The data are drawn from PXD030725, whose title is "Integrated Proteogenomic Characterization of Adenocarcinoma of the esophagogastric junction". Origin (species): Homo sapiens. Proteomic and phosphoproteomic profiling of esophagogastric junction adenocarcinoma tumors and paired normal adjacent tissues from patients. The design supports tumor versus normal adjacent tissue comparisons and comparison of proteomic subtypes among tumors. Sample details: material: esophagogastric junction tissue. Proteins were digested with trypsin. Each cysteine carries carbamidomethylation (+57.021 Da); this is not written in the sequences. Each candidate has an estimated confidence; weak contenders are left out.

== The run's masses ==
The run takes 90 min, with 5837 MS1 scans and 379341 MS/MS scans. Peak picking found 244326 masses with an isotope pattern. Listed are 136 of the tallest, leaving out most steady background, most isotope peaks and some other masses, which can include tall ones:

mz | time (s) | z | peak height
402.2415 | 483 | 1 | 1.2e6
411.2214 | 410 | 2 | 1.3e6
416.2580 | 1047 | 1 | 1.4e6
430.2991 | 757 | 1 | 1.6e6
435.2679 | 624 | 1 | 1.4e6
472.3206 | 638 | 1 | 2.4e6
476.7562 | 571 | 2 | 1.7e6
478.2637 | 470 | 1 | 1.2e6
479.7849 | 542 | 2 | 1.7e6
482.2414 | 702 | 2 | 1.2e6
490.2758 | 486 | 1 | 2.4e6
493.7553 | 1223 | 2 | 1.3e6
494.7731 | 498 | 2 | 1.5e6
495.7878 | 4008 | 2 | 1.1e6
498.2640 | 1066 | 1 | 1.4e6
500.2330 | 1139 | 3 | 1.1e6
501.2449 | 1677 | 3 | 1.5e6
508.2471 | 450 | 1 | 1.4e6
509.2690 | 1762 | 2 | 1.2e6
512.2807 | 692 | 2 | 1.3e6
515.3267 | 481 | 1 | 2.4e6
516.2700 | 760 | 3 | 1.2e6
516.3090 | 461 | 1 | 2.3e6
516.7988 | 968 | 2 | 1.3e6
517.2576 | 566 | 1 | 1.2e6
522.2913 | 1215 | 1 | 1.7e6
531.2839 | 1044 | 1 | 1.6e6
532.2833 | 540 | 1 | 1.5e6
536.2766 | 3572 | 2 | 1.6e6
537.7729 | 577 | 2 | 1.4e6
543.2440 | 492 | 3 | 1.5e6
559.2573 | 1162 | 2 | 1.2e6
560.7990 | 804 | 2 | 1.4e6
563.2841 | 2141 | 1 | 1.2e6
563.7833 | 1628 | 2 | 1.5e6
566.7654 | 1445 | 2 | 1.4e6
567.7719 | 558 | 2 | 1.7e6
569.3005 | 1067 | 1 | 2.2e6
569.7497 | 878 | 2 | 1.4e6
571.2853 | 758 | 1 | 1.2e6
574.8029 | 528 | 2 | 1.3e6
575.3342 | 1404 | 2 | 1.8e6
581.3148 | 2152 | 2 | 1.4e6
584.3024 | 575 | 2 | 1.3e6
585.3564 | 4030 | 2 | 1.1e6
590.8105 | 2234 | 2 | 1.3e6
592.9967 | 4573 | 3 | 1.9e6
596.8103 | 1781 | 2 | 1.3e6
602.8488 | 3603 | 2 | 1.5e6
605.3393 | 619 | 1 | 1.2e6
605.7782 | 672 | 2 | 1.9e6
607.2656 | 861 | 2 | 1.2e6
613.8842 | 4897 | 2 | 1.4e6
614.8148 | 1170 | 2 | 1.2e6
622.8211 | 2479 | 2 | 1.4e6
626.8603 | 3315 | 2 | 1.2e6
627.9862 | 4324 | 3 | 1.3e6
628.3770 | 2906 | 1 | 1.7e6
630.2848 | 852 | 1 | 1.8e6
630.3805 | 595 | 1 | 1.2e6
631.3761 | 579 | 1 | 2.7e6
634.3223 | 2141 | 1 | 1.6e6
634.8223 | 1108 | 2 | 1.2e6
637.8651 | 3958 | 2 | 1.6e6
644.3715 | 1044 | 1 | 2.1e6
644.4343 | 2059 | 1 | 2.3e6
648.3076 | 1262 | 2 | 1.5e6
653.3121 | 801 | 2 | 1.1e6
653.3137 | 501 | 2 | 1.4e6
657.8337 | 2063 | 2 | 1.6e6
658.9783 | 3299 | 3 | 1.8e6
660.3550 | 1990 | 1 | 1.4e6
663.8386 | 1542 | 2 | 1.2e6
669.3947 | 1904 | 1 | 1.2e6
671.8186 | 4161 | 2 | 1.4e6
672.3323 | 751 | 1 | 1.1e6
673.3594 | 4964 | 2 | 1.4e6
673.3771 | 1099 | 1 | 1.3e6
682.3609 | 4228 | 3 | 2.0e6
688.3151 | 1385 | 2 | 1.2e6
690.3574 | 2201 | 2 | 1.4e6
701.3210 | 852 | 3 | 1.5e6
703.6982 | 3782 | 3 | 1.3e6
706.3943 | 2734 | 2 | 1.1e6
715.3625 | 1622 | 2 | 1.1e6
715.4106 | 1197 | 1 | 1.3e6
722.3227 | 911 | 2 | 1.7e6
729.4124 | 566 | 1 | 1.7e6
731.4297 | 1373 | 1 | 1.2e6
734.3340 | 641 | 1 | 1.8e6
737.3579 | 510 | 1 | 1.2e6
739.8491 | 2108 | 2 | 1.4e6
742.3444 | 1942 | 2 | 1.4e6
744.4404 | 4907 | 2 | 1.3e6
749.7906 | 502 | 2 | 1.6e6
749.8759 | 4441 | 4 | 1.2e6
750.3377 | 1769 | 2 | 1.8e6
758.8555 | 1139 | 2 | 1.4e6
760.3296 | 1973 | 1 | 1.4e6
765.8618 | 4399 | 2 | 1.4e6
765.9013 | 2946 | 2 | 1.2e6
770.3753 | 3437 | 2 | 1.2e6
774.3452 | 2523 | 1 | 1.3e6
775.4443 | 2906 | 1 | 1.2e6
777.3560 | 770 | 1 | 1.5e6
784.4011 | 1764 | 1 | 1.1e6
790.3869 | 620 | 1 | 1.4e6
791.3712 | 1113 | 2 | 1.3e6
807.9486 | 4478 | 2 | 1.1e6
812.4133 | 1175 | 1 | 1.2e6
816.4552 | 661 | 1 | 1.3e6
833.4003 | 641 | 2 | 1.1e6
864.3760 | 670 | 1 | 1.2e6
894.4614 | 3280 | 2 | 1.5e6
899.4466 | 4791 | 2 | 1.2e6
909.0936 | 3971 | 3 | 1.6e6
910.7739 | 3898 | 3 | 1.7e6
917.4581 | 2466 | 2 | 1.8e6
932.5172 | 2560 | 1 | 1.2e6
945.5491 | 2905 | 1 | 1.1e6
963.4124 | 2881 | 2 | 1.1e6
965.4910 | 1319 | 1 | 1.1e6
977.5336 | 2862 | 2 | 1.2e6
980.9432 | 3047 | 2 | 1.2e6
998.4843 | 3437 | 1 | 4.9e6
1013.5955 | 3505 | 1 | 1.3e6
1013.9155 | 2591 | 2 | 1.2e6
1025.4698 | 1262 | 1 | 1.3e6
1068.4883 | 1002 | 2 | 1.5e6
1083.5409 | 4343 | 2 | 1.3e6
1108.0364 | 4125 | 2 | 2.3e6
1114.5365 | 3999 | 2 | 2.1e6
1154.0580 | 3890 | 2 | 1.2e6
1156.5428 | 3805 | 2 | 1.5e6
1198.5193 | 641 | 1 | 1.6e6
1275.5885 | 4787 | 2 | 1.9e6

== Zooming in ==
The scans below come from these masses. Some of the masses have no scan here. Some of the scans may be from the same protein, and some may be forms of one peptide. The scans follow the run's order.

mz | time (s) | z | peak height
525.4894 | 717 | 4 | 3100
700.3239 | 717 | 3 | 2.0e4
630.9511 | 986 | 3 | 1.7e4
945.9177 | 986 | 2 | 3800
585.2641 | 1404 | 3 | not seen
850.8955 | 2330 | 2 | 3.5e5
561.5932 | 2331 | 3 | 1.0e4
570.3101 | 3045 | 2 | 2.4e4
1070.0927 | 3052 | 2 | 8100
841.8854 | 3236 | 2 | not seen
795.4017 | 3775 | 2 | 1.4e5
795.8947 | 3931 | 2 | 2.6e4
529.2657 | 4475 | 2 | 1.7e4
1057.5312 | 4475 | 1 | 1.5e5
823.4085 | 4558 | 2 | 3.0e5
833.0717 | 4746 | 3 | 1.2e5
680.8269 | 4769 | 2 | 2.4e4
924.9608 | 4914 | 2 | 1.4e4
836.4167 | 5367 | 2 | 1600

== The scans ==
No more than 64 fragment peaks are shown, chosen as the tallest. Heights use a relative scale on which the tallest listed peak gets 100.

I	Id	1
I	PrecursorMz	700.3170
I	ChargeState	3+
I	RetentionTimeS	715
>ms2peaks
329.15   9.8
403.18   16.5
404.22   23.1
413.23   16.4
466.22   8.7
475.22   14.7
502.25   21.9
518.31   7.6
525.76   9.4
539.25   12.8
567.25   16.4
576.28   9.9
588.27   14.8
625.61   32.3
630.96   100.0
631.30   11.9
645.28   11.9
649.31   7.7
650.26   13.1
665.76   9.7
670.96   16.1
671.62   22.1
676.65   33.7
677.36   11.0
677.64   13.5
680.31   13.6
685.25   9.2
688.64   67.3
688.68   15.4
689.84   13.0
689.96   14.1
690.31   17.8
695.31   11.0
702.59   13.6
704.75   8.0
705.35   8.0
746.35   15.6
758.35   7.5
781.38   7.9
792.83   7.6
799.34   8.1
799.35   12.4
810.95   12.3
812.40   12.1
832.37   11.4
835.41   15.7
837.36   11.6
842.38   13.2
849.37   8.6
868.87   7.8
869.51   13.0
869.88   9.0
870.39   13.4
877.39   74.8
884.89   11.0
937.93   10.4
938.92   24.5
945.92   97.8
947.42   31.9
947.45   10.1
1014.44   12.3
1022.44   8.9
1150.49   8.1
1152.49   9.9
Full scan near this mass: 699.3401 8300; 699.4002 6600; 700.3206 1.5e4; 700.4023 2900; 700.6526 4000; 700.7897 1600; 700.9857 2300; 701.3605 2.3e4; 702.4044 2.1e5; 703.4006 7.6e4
Fragment assignments: 403.18 (b4), 404.22 (y4), 466.22 (b8-H2O^2), 475.22 (b8^2), 502.25 (b5), 539.25 (b9^2), 567.25 (y10-NH3^2), 631.30 (b6-H2O), 649.31 (b6), 799.35 (y13^2), 837.36 (y7), 868.87 (y15-NH3^2), 877.39 (y15^2), 945.92 (y16^2), 947.42 (y8-H2O), 1014.44 (y17^2), 1022.44 (y9), 1150.49 (y10)
First choice: AHHGVFYHQGQCCIAASR, 0.99
Protein: Aldehyde dehydrogenase 1A1 (ALDH1A1, P00352)

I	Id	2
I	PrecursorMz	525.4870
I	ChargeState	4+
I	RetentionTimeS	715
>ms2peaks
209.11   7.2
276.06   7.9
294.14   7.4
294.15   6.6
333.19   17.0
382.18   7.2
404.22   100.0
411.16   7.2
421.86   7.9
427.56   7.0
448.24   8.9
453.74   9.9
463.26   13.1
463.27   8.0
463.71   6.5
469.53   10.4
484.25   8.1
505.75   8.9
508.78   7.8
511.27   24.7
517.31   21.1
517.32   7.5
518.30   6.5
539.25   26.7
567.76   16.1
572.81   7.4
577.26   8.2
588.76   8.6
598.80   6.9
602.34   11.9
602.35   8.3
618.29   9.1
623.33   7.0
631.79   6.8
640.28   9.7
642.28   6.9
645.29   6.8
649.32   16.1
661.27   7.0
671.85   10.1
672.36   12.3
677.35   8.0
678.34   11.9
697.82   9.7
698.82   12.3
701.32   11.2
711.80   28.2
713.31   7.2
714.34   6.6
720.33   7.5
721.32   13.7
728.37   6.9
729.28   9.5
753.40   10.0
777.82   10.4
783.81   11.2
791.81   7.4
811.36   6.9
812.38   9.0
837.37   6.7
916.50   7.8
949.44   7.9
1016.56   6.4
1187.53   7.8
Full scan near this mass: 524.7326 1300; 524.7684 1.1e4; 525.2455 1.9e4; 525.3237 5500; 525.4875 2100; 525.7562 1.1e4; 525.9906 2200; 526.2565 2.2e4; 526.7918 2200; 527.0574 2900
Same neutral mass as scan 1, at another charge and at about the same time. Recurring here: scan 1's b6, b9^2, y4 and y7.
Fragment assignments: 209.11 (b2), 333.19 (y3), 404.22 (y4), 517.31 (y5), 539.25 (b9^2), 567.76 (b10^2), 631.79 (b11^2), 642.28 (b17^3), 649.32 (b6), 677.35 (y6), 711.80 (b12^2), 791.81 (b13^2), 812.38 (b7), 837.37 (y7), 949.44 (b8)
First choice: AHHGVFYHQGQCCIAASR, 0.99
Protein: Aldehyde dehydrogenase 1A1 (ALDH1A1, P00352)

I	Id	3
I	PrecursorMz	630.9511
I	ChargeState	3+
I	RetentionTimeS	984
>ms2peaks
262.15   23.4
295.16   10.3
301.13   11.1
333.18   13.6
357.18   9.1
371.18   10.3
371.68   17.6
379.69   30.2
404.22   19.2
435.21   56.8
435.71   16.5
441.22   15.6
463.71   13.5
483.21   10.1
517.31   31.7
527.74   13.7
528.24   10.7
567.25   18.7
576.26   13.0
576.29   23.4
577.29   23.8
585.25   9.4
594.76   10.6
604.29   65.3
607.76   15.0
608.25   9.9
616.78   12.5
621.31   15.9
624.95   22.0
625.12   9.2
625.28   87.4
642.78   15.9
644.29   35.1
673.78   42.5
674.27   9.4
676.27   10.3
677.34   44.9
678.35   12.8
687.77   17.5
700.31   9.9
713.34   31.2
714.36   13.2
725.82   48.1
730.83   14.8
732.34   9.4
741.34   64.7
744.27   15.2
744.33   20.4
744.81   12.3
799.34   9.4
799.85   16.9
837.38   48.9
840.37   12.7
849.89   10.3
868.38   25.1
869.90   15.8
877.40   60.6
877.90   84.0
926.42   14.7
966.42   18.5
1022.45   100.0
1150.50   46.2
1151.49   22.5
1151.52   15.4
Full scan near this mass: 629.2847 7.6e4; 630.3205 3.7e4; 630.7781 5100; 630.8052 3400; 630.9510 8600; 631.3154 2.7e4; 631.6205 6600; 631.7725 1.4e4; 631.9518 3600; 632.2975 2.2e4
Compared with scan 2, this peptide measures about 208.09 Da lighter. Shared peaks include scan 2's y3, y4, y5, y6 and y7. Moved by the same mass, divided by the ion's charge: that scan's b6 to 441.22 (b4 here), b7 to 604.29 (b5 here), b8 to 741.34 (b6 here), b9^2 to 435.21 (b7^2 here), b10^2 to 463.71 (b8^2 here).
Fragment assignments: 262.15 (y2), 301.13 (internal YH), 333.18 (y3), 371.18 (b6^2), 404.22 (y4), 435.21 (b7^2), 441.22 (b4), 463.71 (b8^2), 483.21 (y8^2), 517.31 (y5), 527.74 (b9^2), 567.25 (y10-NH3^2), 576.26 (internal FYHQ), 576.29 (a5), 604.29 (b5), 607.76 (b10^2), 624.95 (p-H2O^3), 625.28 (p-NH3^3), 644.29 (y11^2), 677.34 (y6), 687.77 (b11^2), 725.82 (y12^2), 741.34 (b6), 744.33 (b12^2), 799.34 (y13^2), 837.38 (y7), 840.37 (y14-NH3^2), 868.38 (y15-H2O^2), 877.40 (y15^2), 877.90 (y15^2 isotope), 926.42 (b8), 1022.45 (y9), 1150.50 (y10)
First choice: HGVFYHQGQCCIAASR, 0.99
Protein: Aldehyde dehydrogenase 1A1 (ALDH1A1, P00352)

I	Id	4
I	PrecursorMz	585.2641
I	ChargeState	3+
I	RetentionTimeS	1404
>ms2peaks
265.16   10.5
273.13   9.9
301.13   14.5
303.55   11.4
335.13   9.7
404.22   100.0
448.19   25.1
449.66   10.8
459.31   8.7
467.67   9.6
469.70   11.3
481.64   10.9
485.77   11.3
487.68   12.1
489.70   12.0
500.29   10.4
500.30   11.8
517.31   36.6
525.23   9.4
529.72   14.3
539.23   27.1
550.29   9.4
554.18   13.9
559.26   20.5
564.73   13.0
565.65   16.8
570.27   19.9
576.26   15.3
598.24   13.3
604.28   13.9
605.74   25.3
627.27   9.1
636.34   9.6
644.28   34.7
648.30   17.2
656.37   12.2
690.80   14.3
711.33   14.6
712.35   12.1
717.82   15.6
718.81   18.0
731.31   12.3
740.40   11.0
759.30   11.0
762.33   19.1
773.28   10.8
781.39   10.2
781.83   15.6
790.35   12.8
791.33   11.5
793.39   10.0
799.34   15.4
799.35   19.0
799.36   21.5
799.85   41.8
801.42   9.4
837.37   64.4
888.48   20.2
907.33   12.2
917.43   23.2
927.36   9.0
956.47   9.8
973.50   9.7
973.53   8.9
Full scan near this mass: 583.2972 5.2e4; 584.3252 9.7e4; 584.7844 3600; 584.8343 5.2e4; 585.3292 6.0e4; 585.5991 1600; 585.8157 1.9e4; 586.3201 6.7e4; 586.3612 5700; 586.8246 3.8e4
Relative to scan 3, this peptide measures about 137.06 Da lighter. Recurring here: scan 3's y4, y5, y7, y11^2 and y13^2. Moved by the same mass, divided by the ion's charge: scan 3's b6 to 604.28 (b5 here), b10^2 to 539.23 (b9^2 here).
Fragment assignments: 404.22 (y4), 448.19 (internal FYH), 500.29 (y5-NH3), 517.31 (y5), 539.23 (b9^2), 576.26 (internal FYHQ), 604.28 (b5), 644.28 (y11^2), 781.83 (b14-NH3^2), 790.35 (b14^2), 799.35 (y13^2), 837.37 (y7), 917.43 (b8)
First choice: GVFYHQGQCCIAASR, 0.99
Protein: Aldehyde dehydrogenase 1A1 (ALDH1A1, P00352)

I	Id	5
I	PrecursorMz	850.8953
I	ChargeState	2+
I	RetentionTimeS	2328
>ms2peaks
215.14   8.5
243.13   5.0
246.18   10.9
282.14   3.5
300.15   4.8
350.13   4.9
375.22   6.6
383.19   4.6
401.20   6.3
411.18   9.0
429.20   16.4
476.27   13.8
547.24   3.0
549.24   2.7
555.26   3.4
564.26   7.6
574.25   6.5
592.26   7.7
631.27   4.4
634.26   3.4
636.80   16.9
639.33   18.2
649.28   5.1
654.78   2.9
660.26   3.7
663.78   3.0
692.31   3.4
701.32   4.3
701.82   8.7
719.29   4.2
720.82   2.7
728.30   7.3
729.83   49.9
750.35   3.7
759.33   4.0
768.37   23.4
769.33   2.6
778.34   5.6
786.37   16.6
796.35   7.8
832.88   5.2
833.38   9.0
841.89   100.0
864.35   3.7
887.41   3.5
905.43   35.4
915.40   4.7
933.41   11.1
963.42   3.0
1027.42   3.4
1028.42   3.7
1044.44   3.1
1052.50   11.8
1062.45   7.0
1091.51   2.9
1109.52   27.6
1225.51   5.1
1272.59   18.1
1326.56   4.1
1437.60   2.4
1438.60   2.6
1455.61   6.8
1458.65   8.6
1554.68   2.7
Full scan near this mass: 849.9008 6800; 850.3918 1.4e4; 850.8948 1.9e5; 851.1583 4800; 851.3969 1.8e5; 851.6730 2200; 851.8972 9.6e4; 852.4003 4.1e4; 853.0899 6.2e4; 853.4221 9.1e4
Fragment assignments: 215.14 (a2), 243.13 (b2), 246.18 (y2), 282.14 (b3-H2O), 300.15 (b3), 350.13 (internal GEY), 375.22 (y3), 401.20 (a4), 411.18 (b4-H2O), 429.20 (b4), 476.27 (y4), 555.26 (y9^2), 564.26 (a5), 574.25 (b5-H2O), 592.26 (b5), 631.27 (b6-H2O), 636.80 (y10^2), 639.33 (y5), 649.28 (b6), 654.78 (b11-H2O^2), 663.78 (b11^2), 692.31 (y11-H2O^2), 701.32 (y11^2), 719.29 (b12-H2O^2), 720.82 (y12-H2O^2), 728.30 (b12^2), 729.83 (y12^2), 750.35 (y6-H2O), 768.37 (y6), 778.34 (b7-H2O), 786.37 (y13^2), 796.35 (b7), 841.89 (p-H2O^2), 887.41 (y7-H2O), 905.43 (y7), 915.40 (b8-H2O), 933.41 (b8), 1044.44 (b9-H2O), 1052.50 (y8), 1062.45 (b9), 1091.51 (y9-H2O), 1109.52 (y9), 1225.51 (b10), 1272.59 (y10), 1326.56 (b11), 1437.60 (b12-H2O), 1438.60 (b12-H2O isotope), 1455.61 (b12), 1458.65 (y12), 1554.68 (b13)
First choice: ELGEYGFHEYTEVK, 0.99
Protein: Aldehyde dehydrogenase 1A1 (ALDH1A1, P00352)

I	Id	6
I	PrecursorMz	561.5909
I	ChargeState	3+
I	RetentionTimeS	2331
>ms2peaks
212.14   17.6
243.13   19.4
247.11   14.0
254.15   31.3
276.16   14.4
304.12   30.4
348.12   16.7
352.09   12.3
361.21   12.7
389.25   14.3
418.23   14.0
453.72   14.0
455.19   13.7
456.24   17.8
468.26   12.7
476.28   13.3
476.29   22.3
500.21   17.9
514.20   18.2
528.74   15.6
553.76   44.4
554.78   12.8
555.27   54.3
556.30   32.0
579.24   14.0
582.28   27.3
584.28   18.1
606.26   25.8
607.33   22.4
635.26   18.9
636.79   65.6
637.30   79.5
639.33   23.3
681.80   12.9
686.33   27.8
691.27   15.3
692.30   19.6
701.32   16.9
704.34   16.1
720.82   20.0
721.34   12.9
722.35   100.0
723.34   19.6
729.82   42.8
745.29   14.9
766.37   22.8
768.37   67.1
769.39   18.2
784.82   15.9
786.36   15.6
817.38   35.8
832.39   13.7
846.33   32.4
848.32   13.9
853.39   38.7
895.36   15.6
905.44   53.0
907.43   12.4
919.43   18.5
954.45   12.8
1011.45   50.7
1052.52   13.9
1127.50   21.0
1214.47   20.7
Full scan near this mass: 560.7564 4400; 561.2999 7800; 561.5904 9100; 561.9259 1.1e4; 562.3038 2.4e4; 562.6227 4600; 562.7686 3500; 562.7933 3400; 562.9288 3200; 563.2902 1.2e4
Fragment assignments: 243.13 (b2), 476.28 (y4), 555.27 (y9^2), 636.79 (y10^2), 637.30 (y10^2 isotope), 639.33 (y5), 692.30 (y11^2), 720.82 (y12^2), 768.37 (y6), 905.44 (y7), 1052.52 (y8)
First choice: ELGE[-18.0106]YGFHEYTEVK, 0.45 or E[-18.0106]LGEYGFHEYTEVK, 0.40
Localization is not certain.
Protein: Aldehyde dehydrogenase 1A1 (ALDH1A1, P00352)

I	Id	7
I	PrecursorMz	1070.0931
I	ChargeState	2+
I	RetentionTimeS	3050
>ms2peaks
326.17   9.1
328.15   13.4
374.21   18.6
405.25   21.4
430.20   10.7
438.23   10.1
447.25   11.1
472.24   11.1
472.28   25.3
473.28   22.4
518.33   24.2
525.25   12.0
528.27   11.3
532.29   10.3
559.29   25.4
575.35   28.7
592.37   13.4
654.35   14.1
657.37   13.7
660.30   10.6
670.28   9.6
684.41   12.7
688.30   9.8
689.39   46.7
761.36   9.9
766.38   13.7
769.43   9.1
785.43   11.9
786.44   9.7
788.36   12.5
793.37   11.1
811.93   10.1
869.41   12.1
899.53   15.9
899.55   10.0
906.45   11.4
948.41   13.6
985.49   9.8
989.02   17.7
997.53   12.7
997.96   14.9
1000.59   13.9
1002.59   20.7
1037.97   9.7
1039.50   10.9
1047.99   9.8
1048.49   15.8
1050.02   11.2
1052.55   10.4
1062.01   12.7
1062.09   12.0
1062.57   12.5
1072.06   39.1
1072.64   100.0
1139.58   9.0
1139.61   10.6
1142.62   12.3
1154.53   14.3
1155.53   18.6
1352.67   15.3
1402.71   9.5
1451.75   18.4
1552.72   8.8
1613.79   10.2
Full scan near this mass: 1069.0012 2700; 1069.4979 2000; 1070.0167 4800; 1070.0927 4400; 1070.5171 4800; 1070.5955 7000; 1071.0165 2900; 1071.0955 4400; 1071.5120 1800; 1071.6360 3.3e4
Fragment assignments: 405.25 (b3), 518.33 (b4), 575.35 (b5), 657.37 (y6), 689.39 (b6), 769.43 (b7-NH3), 785.43 (y7), 786.44 (b7), 899.53 (b8), 997.53 (y19-NH3^2), 1000.59 (b9), 1139.61 (y11)
First choice: KYILGNPLTPGVTQGPQIDK, 0.90
Protein: Aldehyde dehydrogenase 1A1 (ALDH1A1, P00352)
Likely co-fragmented peptide: TPEVTCVVVDVSHEDPEVK/2 at m/z 1070.01, with 328.15 (b3), 528.27 (b5), 1039.50 (y9), 1154.53 (y10), 1352.67 (y12)

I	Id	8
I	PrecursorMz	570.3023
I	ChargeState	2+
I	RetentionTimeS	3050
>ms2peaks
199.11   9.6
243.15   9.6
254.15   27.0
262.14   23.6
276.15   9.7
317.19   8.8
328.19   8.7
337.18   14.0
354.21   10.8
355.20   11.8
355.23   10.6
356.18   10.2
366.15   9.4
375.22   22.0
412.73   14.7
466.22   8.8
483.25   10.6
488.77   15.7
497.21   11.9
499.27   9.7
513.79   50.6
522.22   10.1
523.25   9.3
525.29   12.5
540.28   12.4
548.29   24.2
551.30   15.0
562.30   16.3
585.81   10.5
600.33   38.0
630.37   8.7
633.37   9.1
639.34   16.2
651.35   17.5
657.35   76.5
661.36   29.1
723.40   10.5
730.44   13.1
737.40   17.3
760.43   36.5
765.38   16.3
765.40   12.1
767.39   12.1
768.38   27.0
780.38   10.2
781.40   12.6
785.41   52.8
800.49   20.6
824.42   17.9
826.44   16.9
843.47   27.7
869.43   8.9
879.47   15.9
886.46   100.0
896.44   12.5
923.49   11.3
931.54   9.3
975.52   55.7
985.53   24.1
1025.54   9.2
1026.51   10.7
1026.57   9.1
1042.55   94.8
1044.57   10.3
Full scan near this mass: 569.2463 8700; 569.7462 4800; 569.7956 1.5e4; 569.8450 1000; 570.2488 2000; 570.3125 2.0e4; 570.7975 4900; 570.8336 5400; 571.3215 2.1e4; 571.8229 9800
Fragment assignments: 254.15 (b3), 262.14 (y2), 337.18 (b4-H2O), 355.20 (b4), 375.22 (y3), 466.22 (b5-NH3), 483.25 (b5), 523.25 (b6-NH3), 540.28 (b6), 600.33 (y5), 639.34 (y6-H2O), 657.35 (y6), 765.38 (b8), 768.38 (y7-NH3), 785.41 (y7), 869.43 (y8-NH3), 886.46 (y8), 985.53 (y9), 1042.55 (y10)
First choice: PGVTQGPQIDK, 0.99
Protein: Aldehyde dehydrogenase 1A1 (ALDH1A1, P00352)

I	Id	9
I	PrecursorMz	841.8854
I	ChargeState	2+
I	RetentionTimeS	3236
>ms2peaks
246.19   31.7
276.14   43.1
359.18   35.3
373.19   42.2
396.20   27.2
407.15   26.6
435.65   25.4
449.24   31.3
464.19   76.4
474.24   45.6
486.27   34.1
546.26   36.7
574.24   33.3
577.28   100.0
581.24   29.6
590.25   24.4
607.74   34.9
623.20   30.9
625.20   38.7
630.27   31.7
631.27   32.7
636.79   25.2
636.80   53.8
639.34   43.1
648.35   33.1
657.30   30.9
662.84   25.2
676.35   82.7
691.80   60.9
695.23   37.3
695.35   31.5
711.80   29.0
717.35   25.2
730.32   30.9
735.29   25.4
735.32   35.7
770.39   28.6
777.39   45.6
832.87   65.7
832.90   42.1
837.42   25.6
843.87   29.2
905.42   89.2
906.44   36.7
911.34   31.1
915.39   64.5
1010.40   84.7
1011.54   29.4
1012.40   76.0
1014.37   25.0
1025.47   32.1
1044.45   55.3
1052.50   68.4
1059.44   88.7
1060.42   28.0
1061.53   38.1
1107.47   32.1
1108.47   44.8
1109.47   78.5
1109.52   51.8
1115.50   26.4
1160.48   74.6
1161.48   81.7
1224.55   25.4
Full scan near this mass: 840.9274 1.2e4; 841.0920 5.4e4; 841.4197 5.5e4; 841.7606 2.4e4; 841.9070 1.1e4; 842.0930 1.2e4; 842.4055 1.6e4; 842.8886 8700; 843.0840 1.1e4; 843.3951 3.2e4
Fragment assignments: 407.15 (internal GEYG), 546.26 (y9-H2O^2), 574.24 (b5), 631.27 (b6), 636.80 (y10^2), 639.34 (y5), 832.87 (p-H2O^2), 905.42 (y7), 915.39 (b8), 1044.45 (b9), 1052.50 (y8), 1109.52 (y9)
First choice: [-18.0106]-ELGEYGFHEYTEVK, 0.35
Protein: Aldehyde dehydrogenase 1A1 (ALDH1A1, P00352), if the peptide is right

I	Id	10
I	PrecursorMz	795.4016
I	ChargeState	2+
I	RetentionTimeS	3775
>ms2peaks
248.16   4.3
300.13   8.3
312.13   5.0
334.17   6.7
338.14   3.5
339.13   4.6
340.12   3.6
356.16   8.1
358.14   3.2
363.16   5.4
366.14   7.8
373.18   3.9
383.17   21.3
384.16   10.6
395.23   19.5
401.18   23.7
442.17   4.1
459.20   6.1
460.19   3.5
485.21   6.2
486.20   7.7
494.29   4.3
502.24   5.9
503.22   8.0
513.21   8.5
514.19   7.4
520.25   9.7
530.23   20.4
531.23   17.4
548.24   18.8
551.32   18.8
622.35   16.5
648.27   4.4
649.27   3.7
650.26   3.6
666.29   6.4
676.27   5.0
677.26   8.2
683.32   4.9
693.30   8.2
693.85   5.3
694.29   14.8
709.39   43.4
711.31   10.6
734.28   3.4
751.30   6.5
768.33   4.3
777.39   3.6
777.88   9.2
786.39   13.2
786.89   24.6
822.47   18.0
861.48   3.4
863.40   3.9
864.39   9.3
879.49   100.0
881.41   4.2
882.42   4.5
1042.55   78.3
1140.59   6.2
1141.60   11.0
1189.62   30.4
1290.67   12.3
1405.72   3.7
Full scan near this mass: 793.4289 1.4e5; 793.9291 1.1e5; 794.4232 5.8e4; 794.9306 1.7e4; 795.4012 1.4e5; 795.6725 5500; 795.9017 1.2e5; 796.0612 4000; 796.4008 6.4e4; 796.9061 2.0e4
Fragment assignments: 248.16 (y2), 300.13 (b3), 334.17 (internal YGL), 363.16 (internal NTF), 373.18 (a4), 383.17 (b4-H2O), 395.23 (y3), 401.18 (b4), 494.29 (y4), 520.25 (a5), 530.23 (b5-H2O), 548.24 (b5), 551.32 (y5), 622.35 (y6), 683.32 (a6), 693.30 (b6-H2O), 693.85 (y13-H2O^2), 694.29 (b6-NH3), 709.39 (y7), 711.31 (b6), 751.30 (b7-NH3), 768.33 (b7), 786.39 (p-H2O^2), 786.89 (p-NH3^2), 822.47 (y8), 861.48 (y9-H2O), 863.40 (b8-H2O), 864.39 (b8-NH3), 879.49 (y9), 881.41 (b8), 882.42 (b8 isotope), 1042.55 (y10), 1189.62 (y11), 1290.67 (y12)
First choice: ANNTFYGLSAGVFTK, 0.99
Protein: Aldehyde dehydrogenase 1A1 (ALDH1A1, P00352)

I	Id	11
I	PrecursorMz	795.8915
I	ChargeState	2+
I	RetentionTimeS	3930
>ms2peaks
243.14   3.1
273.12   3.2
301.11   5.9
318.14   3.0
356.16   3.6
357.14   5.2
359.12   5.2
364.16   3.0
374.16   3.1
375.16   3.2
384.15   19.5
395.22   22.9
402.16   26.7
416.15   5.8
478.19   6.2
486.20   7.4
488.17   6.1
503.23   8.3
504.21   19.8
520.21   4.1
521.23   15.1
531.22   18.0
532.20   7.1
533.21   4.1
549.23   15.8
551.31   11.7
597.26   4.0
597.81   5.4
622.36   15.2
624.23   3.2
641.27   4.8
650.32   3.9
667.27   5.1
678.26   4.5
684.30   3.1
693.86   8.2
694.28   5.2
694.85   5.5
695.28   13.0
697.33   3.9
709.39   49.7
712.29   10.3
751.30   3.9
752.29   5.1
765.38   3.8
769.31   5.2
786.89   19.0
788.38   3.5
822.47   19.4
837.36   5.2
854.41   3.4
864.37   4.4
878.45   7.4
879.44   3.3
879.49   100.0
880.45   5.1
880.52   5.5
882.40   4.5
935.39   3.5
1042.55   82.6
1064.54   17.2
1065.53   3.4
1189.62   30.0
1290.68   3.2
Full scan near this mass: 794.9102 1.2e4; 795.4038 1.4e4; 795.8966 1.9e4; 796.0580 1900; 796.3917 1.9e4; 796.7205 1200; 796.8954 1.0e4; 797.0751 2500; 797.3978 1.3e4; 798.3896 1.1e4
Compared with scan 10, the neutral mass is about 0.98 Da heavier. The peaks in common include that scan's y5, y6, y7, y8, y9, y10, y11 and y12. Moved by the same mass: that scan's b3 to 301.11, b4 to 402.16, b5 to 549.23, b6 to 712.29, b7 to 769.31.
Fragment assignments: 273.12 (a3), 301.11 (b3), 384.15 (b4-H2O), 395.22 (y3), 402.16 (b4), 478.19 (internal N[+0.9840]NTF), 521.23 (a5), 531.22 (b5-H2O), 532.20 (b5-NH3), 549.23 (b5), 551.31 (y5), 622.36 (y6), 693.86 (y13-H2O^2), 694.28 (b6-H2O), 695.28 (b6-NH3), 709.39 (y7), 712.29 (b6), 751.30 (b7-H2O), 752.29 (b7-NH3), 769.31 (b7), 786.89 (p-H2O^2), 822.47 (y8), 864.37 (b8-H2O), 879.49 (y9), 882.40 (b8), 1042.55 (y10), 1189.62 (y11), 1290.68 (y12)
First choice: AN[+0.9840]NTFYGLSAGVFTK, 0.65 or ANN[+0.9840]TFYGLSAGVFTK, 0.30
Localization is not certain.
Protein: Aldehyde dehydrogenase 1A1 (ALDH1A1, P00352)

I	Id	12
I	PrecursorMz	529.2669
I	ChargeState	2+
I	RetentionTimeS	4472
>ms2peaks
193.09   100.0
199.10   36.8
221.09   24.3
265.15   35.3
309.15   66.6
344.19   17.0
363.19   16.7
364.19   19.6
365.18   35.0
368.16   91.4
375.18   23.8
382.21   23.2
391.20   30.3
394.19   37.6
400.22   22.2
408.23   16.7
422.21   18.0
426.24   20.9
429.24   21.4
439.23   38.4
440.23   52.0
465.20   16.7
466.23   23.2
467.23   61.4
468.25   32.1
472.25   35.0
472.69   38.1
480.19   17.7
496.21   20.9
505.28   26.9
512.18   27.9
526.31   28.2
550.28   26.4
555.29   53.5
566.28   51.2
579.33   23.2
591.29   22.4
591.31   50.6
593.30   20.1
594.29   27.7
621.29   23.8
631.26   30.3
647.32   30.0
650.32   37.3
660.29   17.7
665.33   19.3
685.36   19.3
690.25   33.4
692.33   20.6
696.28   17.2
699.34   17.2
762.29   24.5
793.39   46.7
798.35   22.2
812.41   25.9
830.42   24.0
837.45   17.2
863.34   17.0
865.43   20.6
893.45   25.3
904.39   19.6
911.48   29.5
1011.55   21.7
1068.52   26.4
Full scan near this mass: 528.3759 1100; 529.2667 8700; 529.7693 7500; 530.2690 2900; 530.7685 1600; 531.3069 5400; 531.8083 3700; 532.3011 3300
Fragment assignments: 193.09 (a2), 221.09 (b2), 265.15 (y2), 368.16 (b3), 426.24 (internal VQPT), 439.23 (a4), 467.23 (b4), 591.31 (y5), 692.33 (b6), 793.39 (b7), 837.45 (y7)
First choice: GYFVQPTVF, 0.90
Protein: Aldehyde dehydrogenase 1A1 (ALDH1A1, P00352)

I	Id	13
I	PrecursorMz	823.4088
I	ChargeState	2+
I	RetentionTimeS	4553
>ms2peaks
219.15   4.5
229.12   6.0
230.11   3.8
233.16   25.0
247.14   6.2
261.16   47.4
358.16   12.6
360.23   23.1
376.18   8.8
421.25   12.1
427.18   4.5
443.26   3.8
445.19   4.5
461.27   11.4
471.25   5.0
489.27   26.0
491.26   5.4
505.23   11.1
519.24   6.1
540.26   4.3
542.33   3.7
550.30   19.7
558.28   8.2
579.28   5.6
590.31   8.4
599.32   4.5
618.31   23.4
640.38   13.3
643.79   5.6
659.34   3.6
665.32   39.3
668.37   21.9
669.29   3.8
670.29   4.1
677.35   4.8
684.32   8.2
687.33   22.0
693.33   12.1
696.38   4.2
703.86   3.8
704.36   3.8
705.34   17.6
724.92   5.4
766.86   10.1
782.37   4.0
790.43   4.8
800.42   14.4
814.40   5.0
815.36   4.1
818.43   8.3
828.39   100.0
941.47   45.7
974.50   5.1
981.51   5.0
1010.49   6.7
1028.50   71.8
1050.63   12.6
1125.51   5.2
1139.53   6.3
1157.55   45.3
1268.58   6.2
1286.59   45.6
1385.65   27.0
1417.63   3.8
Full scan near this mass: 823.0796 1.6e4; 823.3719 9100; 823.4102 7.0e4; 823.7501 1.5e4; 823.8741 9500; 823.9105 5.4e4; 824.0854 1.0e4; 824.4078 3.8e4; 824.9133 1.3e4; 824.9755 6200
Fragment assignments: 229.12 (internal VE), 233.16 (a2), 261.16 (b2), 360.23 (b3), 376.18 (internal FVE), 421.25 (y3), 445.19 (internal VEES), 461.27 (a4), 489.27 (b4), 505.23 (internal FVEE), 550.30 (y4), 579.28 (y9^2), 590.31 (a5), 618.31 (b5), 643.79 (y10^2), 665.32 (y5), 677.35 (a6), 684.32 (y11-H2O^2), 687.33 (b6-H2O), 693.33 (y11^2), 705.34 (b6), 766.86 (y12^2), 790.43 (a7), 800.42 (b7-H2O), 814.40 (p-H2O^2), 818.43 (b7), 828.39 (y6), 941.47 (y7), 1010.49 (y8-H2O), 1028.50 (y8), 1139.53 (y9-H2O), 1157.55 (y9), 1268.58 (y10-H2O), 1286.59 (y10), 1385.65 (y11)
First choice: IFVEESIYDEFVR, 0.99
Protein: Aldehyde dehydrogenase 1A1 (ALDH1A1, P00352)

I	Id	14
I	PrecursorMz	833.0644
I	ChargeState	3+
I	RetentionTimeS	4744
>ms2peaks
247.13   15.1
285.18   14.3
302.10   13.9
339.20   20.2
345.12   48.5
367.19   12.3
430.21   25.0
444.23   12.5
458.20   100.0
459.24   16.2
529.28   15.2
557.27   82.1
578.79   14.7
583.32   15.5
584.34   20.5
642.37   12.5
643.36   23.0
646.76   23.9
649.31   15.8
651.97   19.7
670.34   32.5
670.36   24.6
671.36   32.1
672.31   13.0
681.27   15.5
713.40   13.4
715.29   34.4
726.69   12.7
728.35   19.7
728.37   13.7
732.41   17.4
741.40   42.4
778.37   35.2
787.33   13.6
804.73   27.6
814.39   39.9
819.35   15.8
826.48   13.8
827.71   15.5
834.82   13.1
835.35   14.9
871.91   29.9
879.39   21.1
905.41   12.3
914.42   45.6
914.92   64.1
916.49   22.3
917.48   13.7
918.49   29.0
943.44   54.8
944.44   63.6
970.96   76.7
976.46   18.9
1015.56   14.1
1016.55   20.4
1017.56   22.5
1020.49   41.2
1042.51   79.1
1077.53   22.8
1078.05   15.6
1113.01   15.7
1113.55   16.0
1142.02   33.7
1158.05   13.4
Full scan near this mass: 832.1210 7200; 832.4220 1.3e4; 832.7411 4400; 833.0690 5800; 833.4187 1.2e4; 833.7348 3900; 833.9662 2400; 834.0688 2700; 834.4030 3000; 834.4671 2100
Fragment assignments: 302.10 (internal DAD), 345.12 (b3), 430.21 (a4), 458.20 (b4), 529.28 (a5), 557.27 (b5), 583.32 (internal PCIVL), 642.37 (a6), 670.36 (b6), 713.40 (a7), 728.35 (y13^2), 741.40 (b7), 814.39 (y7), 905.41 (y17-H2O^2), 914.42 (y17^2), 914.92 (y17^2 isotope), 943.44 (y8), 944.44 (y8 isotope), 970.96 (y18^2), 1020.49 (y19^2), 1113.55 (y10), 1158.05 (b22-NH3^2)
First choice: SPCIVLADADLDNAVEFAHHGVF, 0.90
Protein: Aldehyde dehydrogenase 1A1 (ALDH1A1, P00352)

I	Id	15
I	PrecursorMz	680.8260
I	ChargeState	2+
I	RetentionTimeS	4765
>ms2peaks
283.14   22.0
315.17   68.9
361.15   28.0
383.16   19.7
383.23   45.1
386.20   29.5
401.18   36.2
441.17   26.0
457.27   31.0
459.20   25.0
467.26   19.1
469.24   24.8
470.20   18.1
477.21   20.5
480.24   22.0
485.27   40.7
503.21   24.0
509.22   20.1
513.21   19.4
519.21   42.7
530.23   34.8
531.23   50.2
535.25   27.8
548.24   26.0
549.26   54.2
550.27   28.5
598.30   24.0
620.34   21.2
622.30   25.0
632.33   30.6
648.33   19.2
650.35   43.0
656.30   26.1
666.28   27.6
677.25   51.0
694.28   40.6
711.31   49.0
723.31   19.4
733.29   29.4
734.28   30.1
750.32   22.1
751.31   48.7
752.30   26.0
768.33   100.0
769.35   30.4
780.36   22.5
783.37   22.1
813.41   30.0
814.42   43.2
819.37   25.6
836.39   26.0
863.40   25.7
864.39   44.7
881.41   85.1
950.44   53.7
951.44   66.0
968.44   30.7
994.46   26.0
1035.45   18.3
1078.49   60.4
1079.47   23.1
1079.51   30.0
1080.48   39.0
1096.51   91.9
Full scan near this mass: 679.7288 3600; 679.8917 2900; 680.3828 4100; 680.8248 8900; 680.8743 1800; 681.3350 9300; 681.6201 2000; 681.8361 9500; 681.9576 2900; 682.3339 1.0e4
Relative to scan 10, the neutral mass is about 229.15 Da lighter. The peaks in common include scan 10's b4, b5, b6, b7 and b8. Shifted by that mass: scan 10's y7 to 480.24 (y5 here), y9 to 650.35 (y7 here), y10 to 813.41 (y8 here).
Fragment assignments: 315.17 (internal SAGV), 383.16 (b4-H2O), 401.18 (b4), 477.21 (internal NNTF), 480.24 (y5), 530.23 (b5-H2O), 548.24 (b5), 632.33 (y7-H2O), 650.35 (y7), 694.28 (b6-NH3), 711.31 (b6), 750.32 (b7-H2O), 751.31 (b7-NH3), 768.33 (b7), 813.41 (y8), 863.40 (b8-H2O), 864.39 (b8-NH3), 881.41 (b8), 950.44 (b9-H2O), 968.44 (b9), 1078.49 (b11-H2O), 1079.47 (b11-NH3), 1096.51 (b11)
First choice: ANNTFYGLSAGVF, 0.99
Protein: Aldehyde dehydrogenase 1A1 (ALDH1A1, P00352)

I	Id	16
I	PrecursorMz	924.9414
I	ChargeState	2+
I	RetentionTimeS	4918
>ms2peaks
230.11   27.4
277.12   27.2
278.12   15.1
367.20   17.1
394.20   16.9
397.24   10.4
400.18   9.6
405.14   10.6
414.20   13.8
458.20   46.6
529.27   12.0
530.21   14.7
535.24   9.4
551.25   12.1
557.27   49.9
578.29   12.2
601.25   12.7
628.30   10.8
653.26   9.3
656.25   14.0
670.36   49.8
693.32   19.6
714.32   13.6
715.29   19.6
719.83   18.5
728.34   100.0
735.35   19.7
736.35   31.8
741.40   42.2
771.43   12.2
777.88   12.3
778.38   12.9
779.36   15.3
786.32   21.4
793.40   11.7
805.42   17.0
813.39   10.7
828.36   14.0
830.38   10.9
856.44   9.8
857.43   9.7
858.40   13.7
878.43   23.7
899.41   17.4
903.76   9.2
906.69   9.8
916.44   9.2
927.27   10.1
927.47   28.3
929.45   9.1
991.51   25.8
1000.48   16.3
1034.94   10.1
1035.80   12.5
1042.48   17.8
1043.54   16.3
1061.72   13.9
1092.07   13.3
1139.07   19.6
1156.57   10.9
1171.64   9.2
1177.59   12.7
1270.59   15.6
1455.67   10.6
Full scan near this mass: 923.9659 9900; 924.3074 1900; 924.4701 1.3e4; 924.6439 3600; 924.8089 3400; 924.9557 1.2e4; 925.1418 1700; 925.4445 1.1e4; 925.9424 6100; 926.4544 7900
Against scan 14, this peptide measures about 648.30 Da lighter. Recurring here: scan 14's b4, b5, b6 and b7.
Fragment assignments: 277.12 (y2-H2O), 394.20 (y3), 414.20 (internal LDNA), 458.20 (b4), 529.27 (a5), 557.27 (b5), 670.36 (b6), 741.40 (b7), 927.47 (b9), 1042.48 (b10), 1270.59 (b12), 1455.67 (b14)
First choice: SPCIVLADADLDNAVEF, 0.99
Protein: Aldehyde dehydrogenase 1A1 (ALDH1A1, P00352)

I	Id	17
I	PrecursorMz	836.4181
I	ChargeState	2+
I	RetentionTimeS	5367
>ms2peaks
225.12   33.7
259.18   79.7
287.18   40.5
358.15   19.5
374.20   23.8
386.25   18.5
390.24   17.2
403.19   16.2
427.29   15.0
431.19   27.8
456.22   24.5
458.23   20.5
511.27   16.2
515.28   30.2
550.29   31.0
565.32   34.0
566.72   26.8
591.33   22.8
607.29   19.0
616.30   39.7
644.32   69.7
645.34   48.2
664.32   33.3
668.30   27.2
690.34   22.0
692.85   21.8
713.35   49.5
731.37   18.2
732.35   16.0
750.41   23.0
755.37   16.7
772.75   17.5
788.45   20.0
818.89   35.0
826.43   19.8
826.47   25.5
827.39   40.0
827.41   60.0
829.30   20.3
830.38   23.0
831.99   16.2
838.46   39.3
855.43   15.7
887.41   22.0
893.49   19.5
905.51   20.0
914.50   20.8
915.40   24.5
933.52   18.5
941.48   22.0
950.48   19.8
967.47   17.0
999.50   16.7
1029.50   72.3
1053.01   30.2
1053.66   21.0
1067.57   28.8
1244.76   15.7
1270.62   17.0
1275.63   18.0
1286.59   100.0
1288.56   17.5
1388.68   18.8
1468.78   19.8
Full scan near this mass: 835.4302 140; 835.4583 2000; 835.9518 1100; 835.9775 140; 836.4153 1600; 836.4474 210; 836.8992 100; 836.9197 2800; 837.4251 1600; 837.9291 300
Relative to scan 13, the neutral mass is about 26.02 Da heavier. The peaks in common include that scan's y4, y7 and y10. Shifted by that mass: that scan's b2 to 287.18, b3 to 386.25, b4 to 515.28, b5 to 644.32, b6 to 731.37.
Fragment assignments: 287.18 (b2), 386.25 (b3), 515.28 (b4), 550.29 (y4), 644.32 (b5), 713.35 (b6-H2O), 731.37 (b6), 826.43 (b7-H2O), 827.41 (p-H2O^2), 941.48 (y7), 1286.59 (y10)
First choice: [+26.0157]-IFVEESIYDEFVR, 0.90
Protein: Aldehyde dehydrogenase 1A1 (ALDH1A1, P00352)

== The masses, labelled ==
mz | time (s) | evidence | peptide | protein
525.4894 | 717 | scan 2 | AHHGVFYHQGQCCIAASR | ALDH1A1
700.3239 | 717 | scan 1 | AHHGVFYHQGQCCIAASR | ALDH1A1
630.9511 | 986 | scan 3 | HGVFYHQGQCCIAASR | ALDH1A1
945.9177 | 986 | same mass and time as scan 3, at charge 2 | HGVFYHQGQCCIAASR | ALDH1A1
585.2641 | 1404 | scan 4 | GVFYHQGQCCIAASR | ALDH1A1
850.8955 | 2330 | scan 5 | ELGEYGFHEYTEVK | ALDH1A1
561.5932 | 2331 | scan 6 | ELGE[-18.0106]YGFHEYTEVK (site uncertain) | ALDH1A1
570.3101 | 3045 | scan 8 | PGVTQGPQIDK | ALDH1A1
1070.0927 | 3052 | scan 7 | KYILGNPLTPGVTQGPQIDK | ALDH1A1
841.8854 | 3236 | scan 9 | [-18.0106]-ELGEYGFHEYTEVK (only a guess) | ALDH1A1, if the peptide is right
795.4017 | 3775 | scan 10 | ANNTFYGLSAGVFTK | ALDH1A1
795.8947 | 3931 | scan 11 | AN[+0.9840]NTFYGLSAGVFTK (site uncertain) | ALDH1A1
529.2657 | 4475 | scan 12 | GYFVQPTVF | ALDH1A1
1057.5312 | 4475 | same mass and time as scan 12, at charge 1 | GYFVQPTVF | ALDH1A1
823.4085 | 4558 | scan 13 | IFVEESIYDEFVR | ALDH1A1
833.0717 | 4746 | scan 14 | SPCIVLADADLDNAVEFAHHGVF | ALDH1A1
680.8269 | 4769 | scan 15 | ANNTFYGLSAGVF | ALDH1A1
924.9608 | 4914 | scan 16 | SPCIVLADADLDNAVEF | ALDH1A1
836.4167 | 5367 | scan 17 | [+26.0157]-IFVEESIYDEFVR | ALDH1A1

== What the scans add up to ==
- Scans 1, 2, 3, 4, 5, 6, 7, 8, 10, 11, 12, 13, 14, 15, 16 and 17: 12 peptides of Aldehyde dehydrogenase 1A1 (ALDH1A1, P00352). These scans cover residues 274-321, 329-348, 379-387, 421-435 and 477-490 of its 501 residues. Scan 9 may belong here too.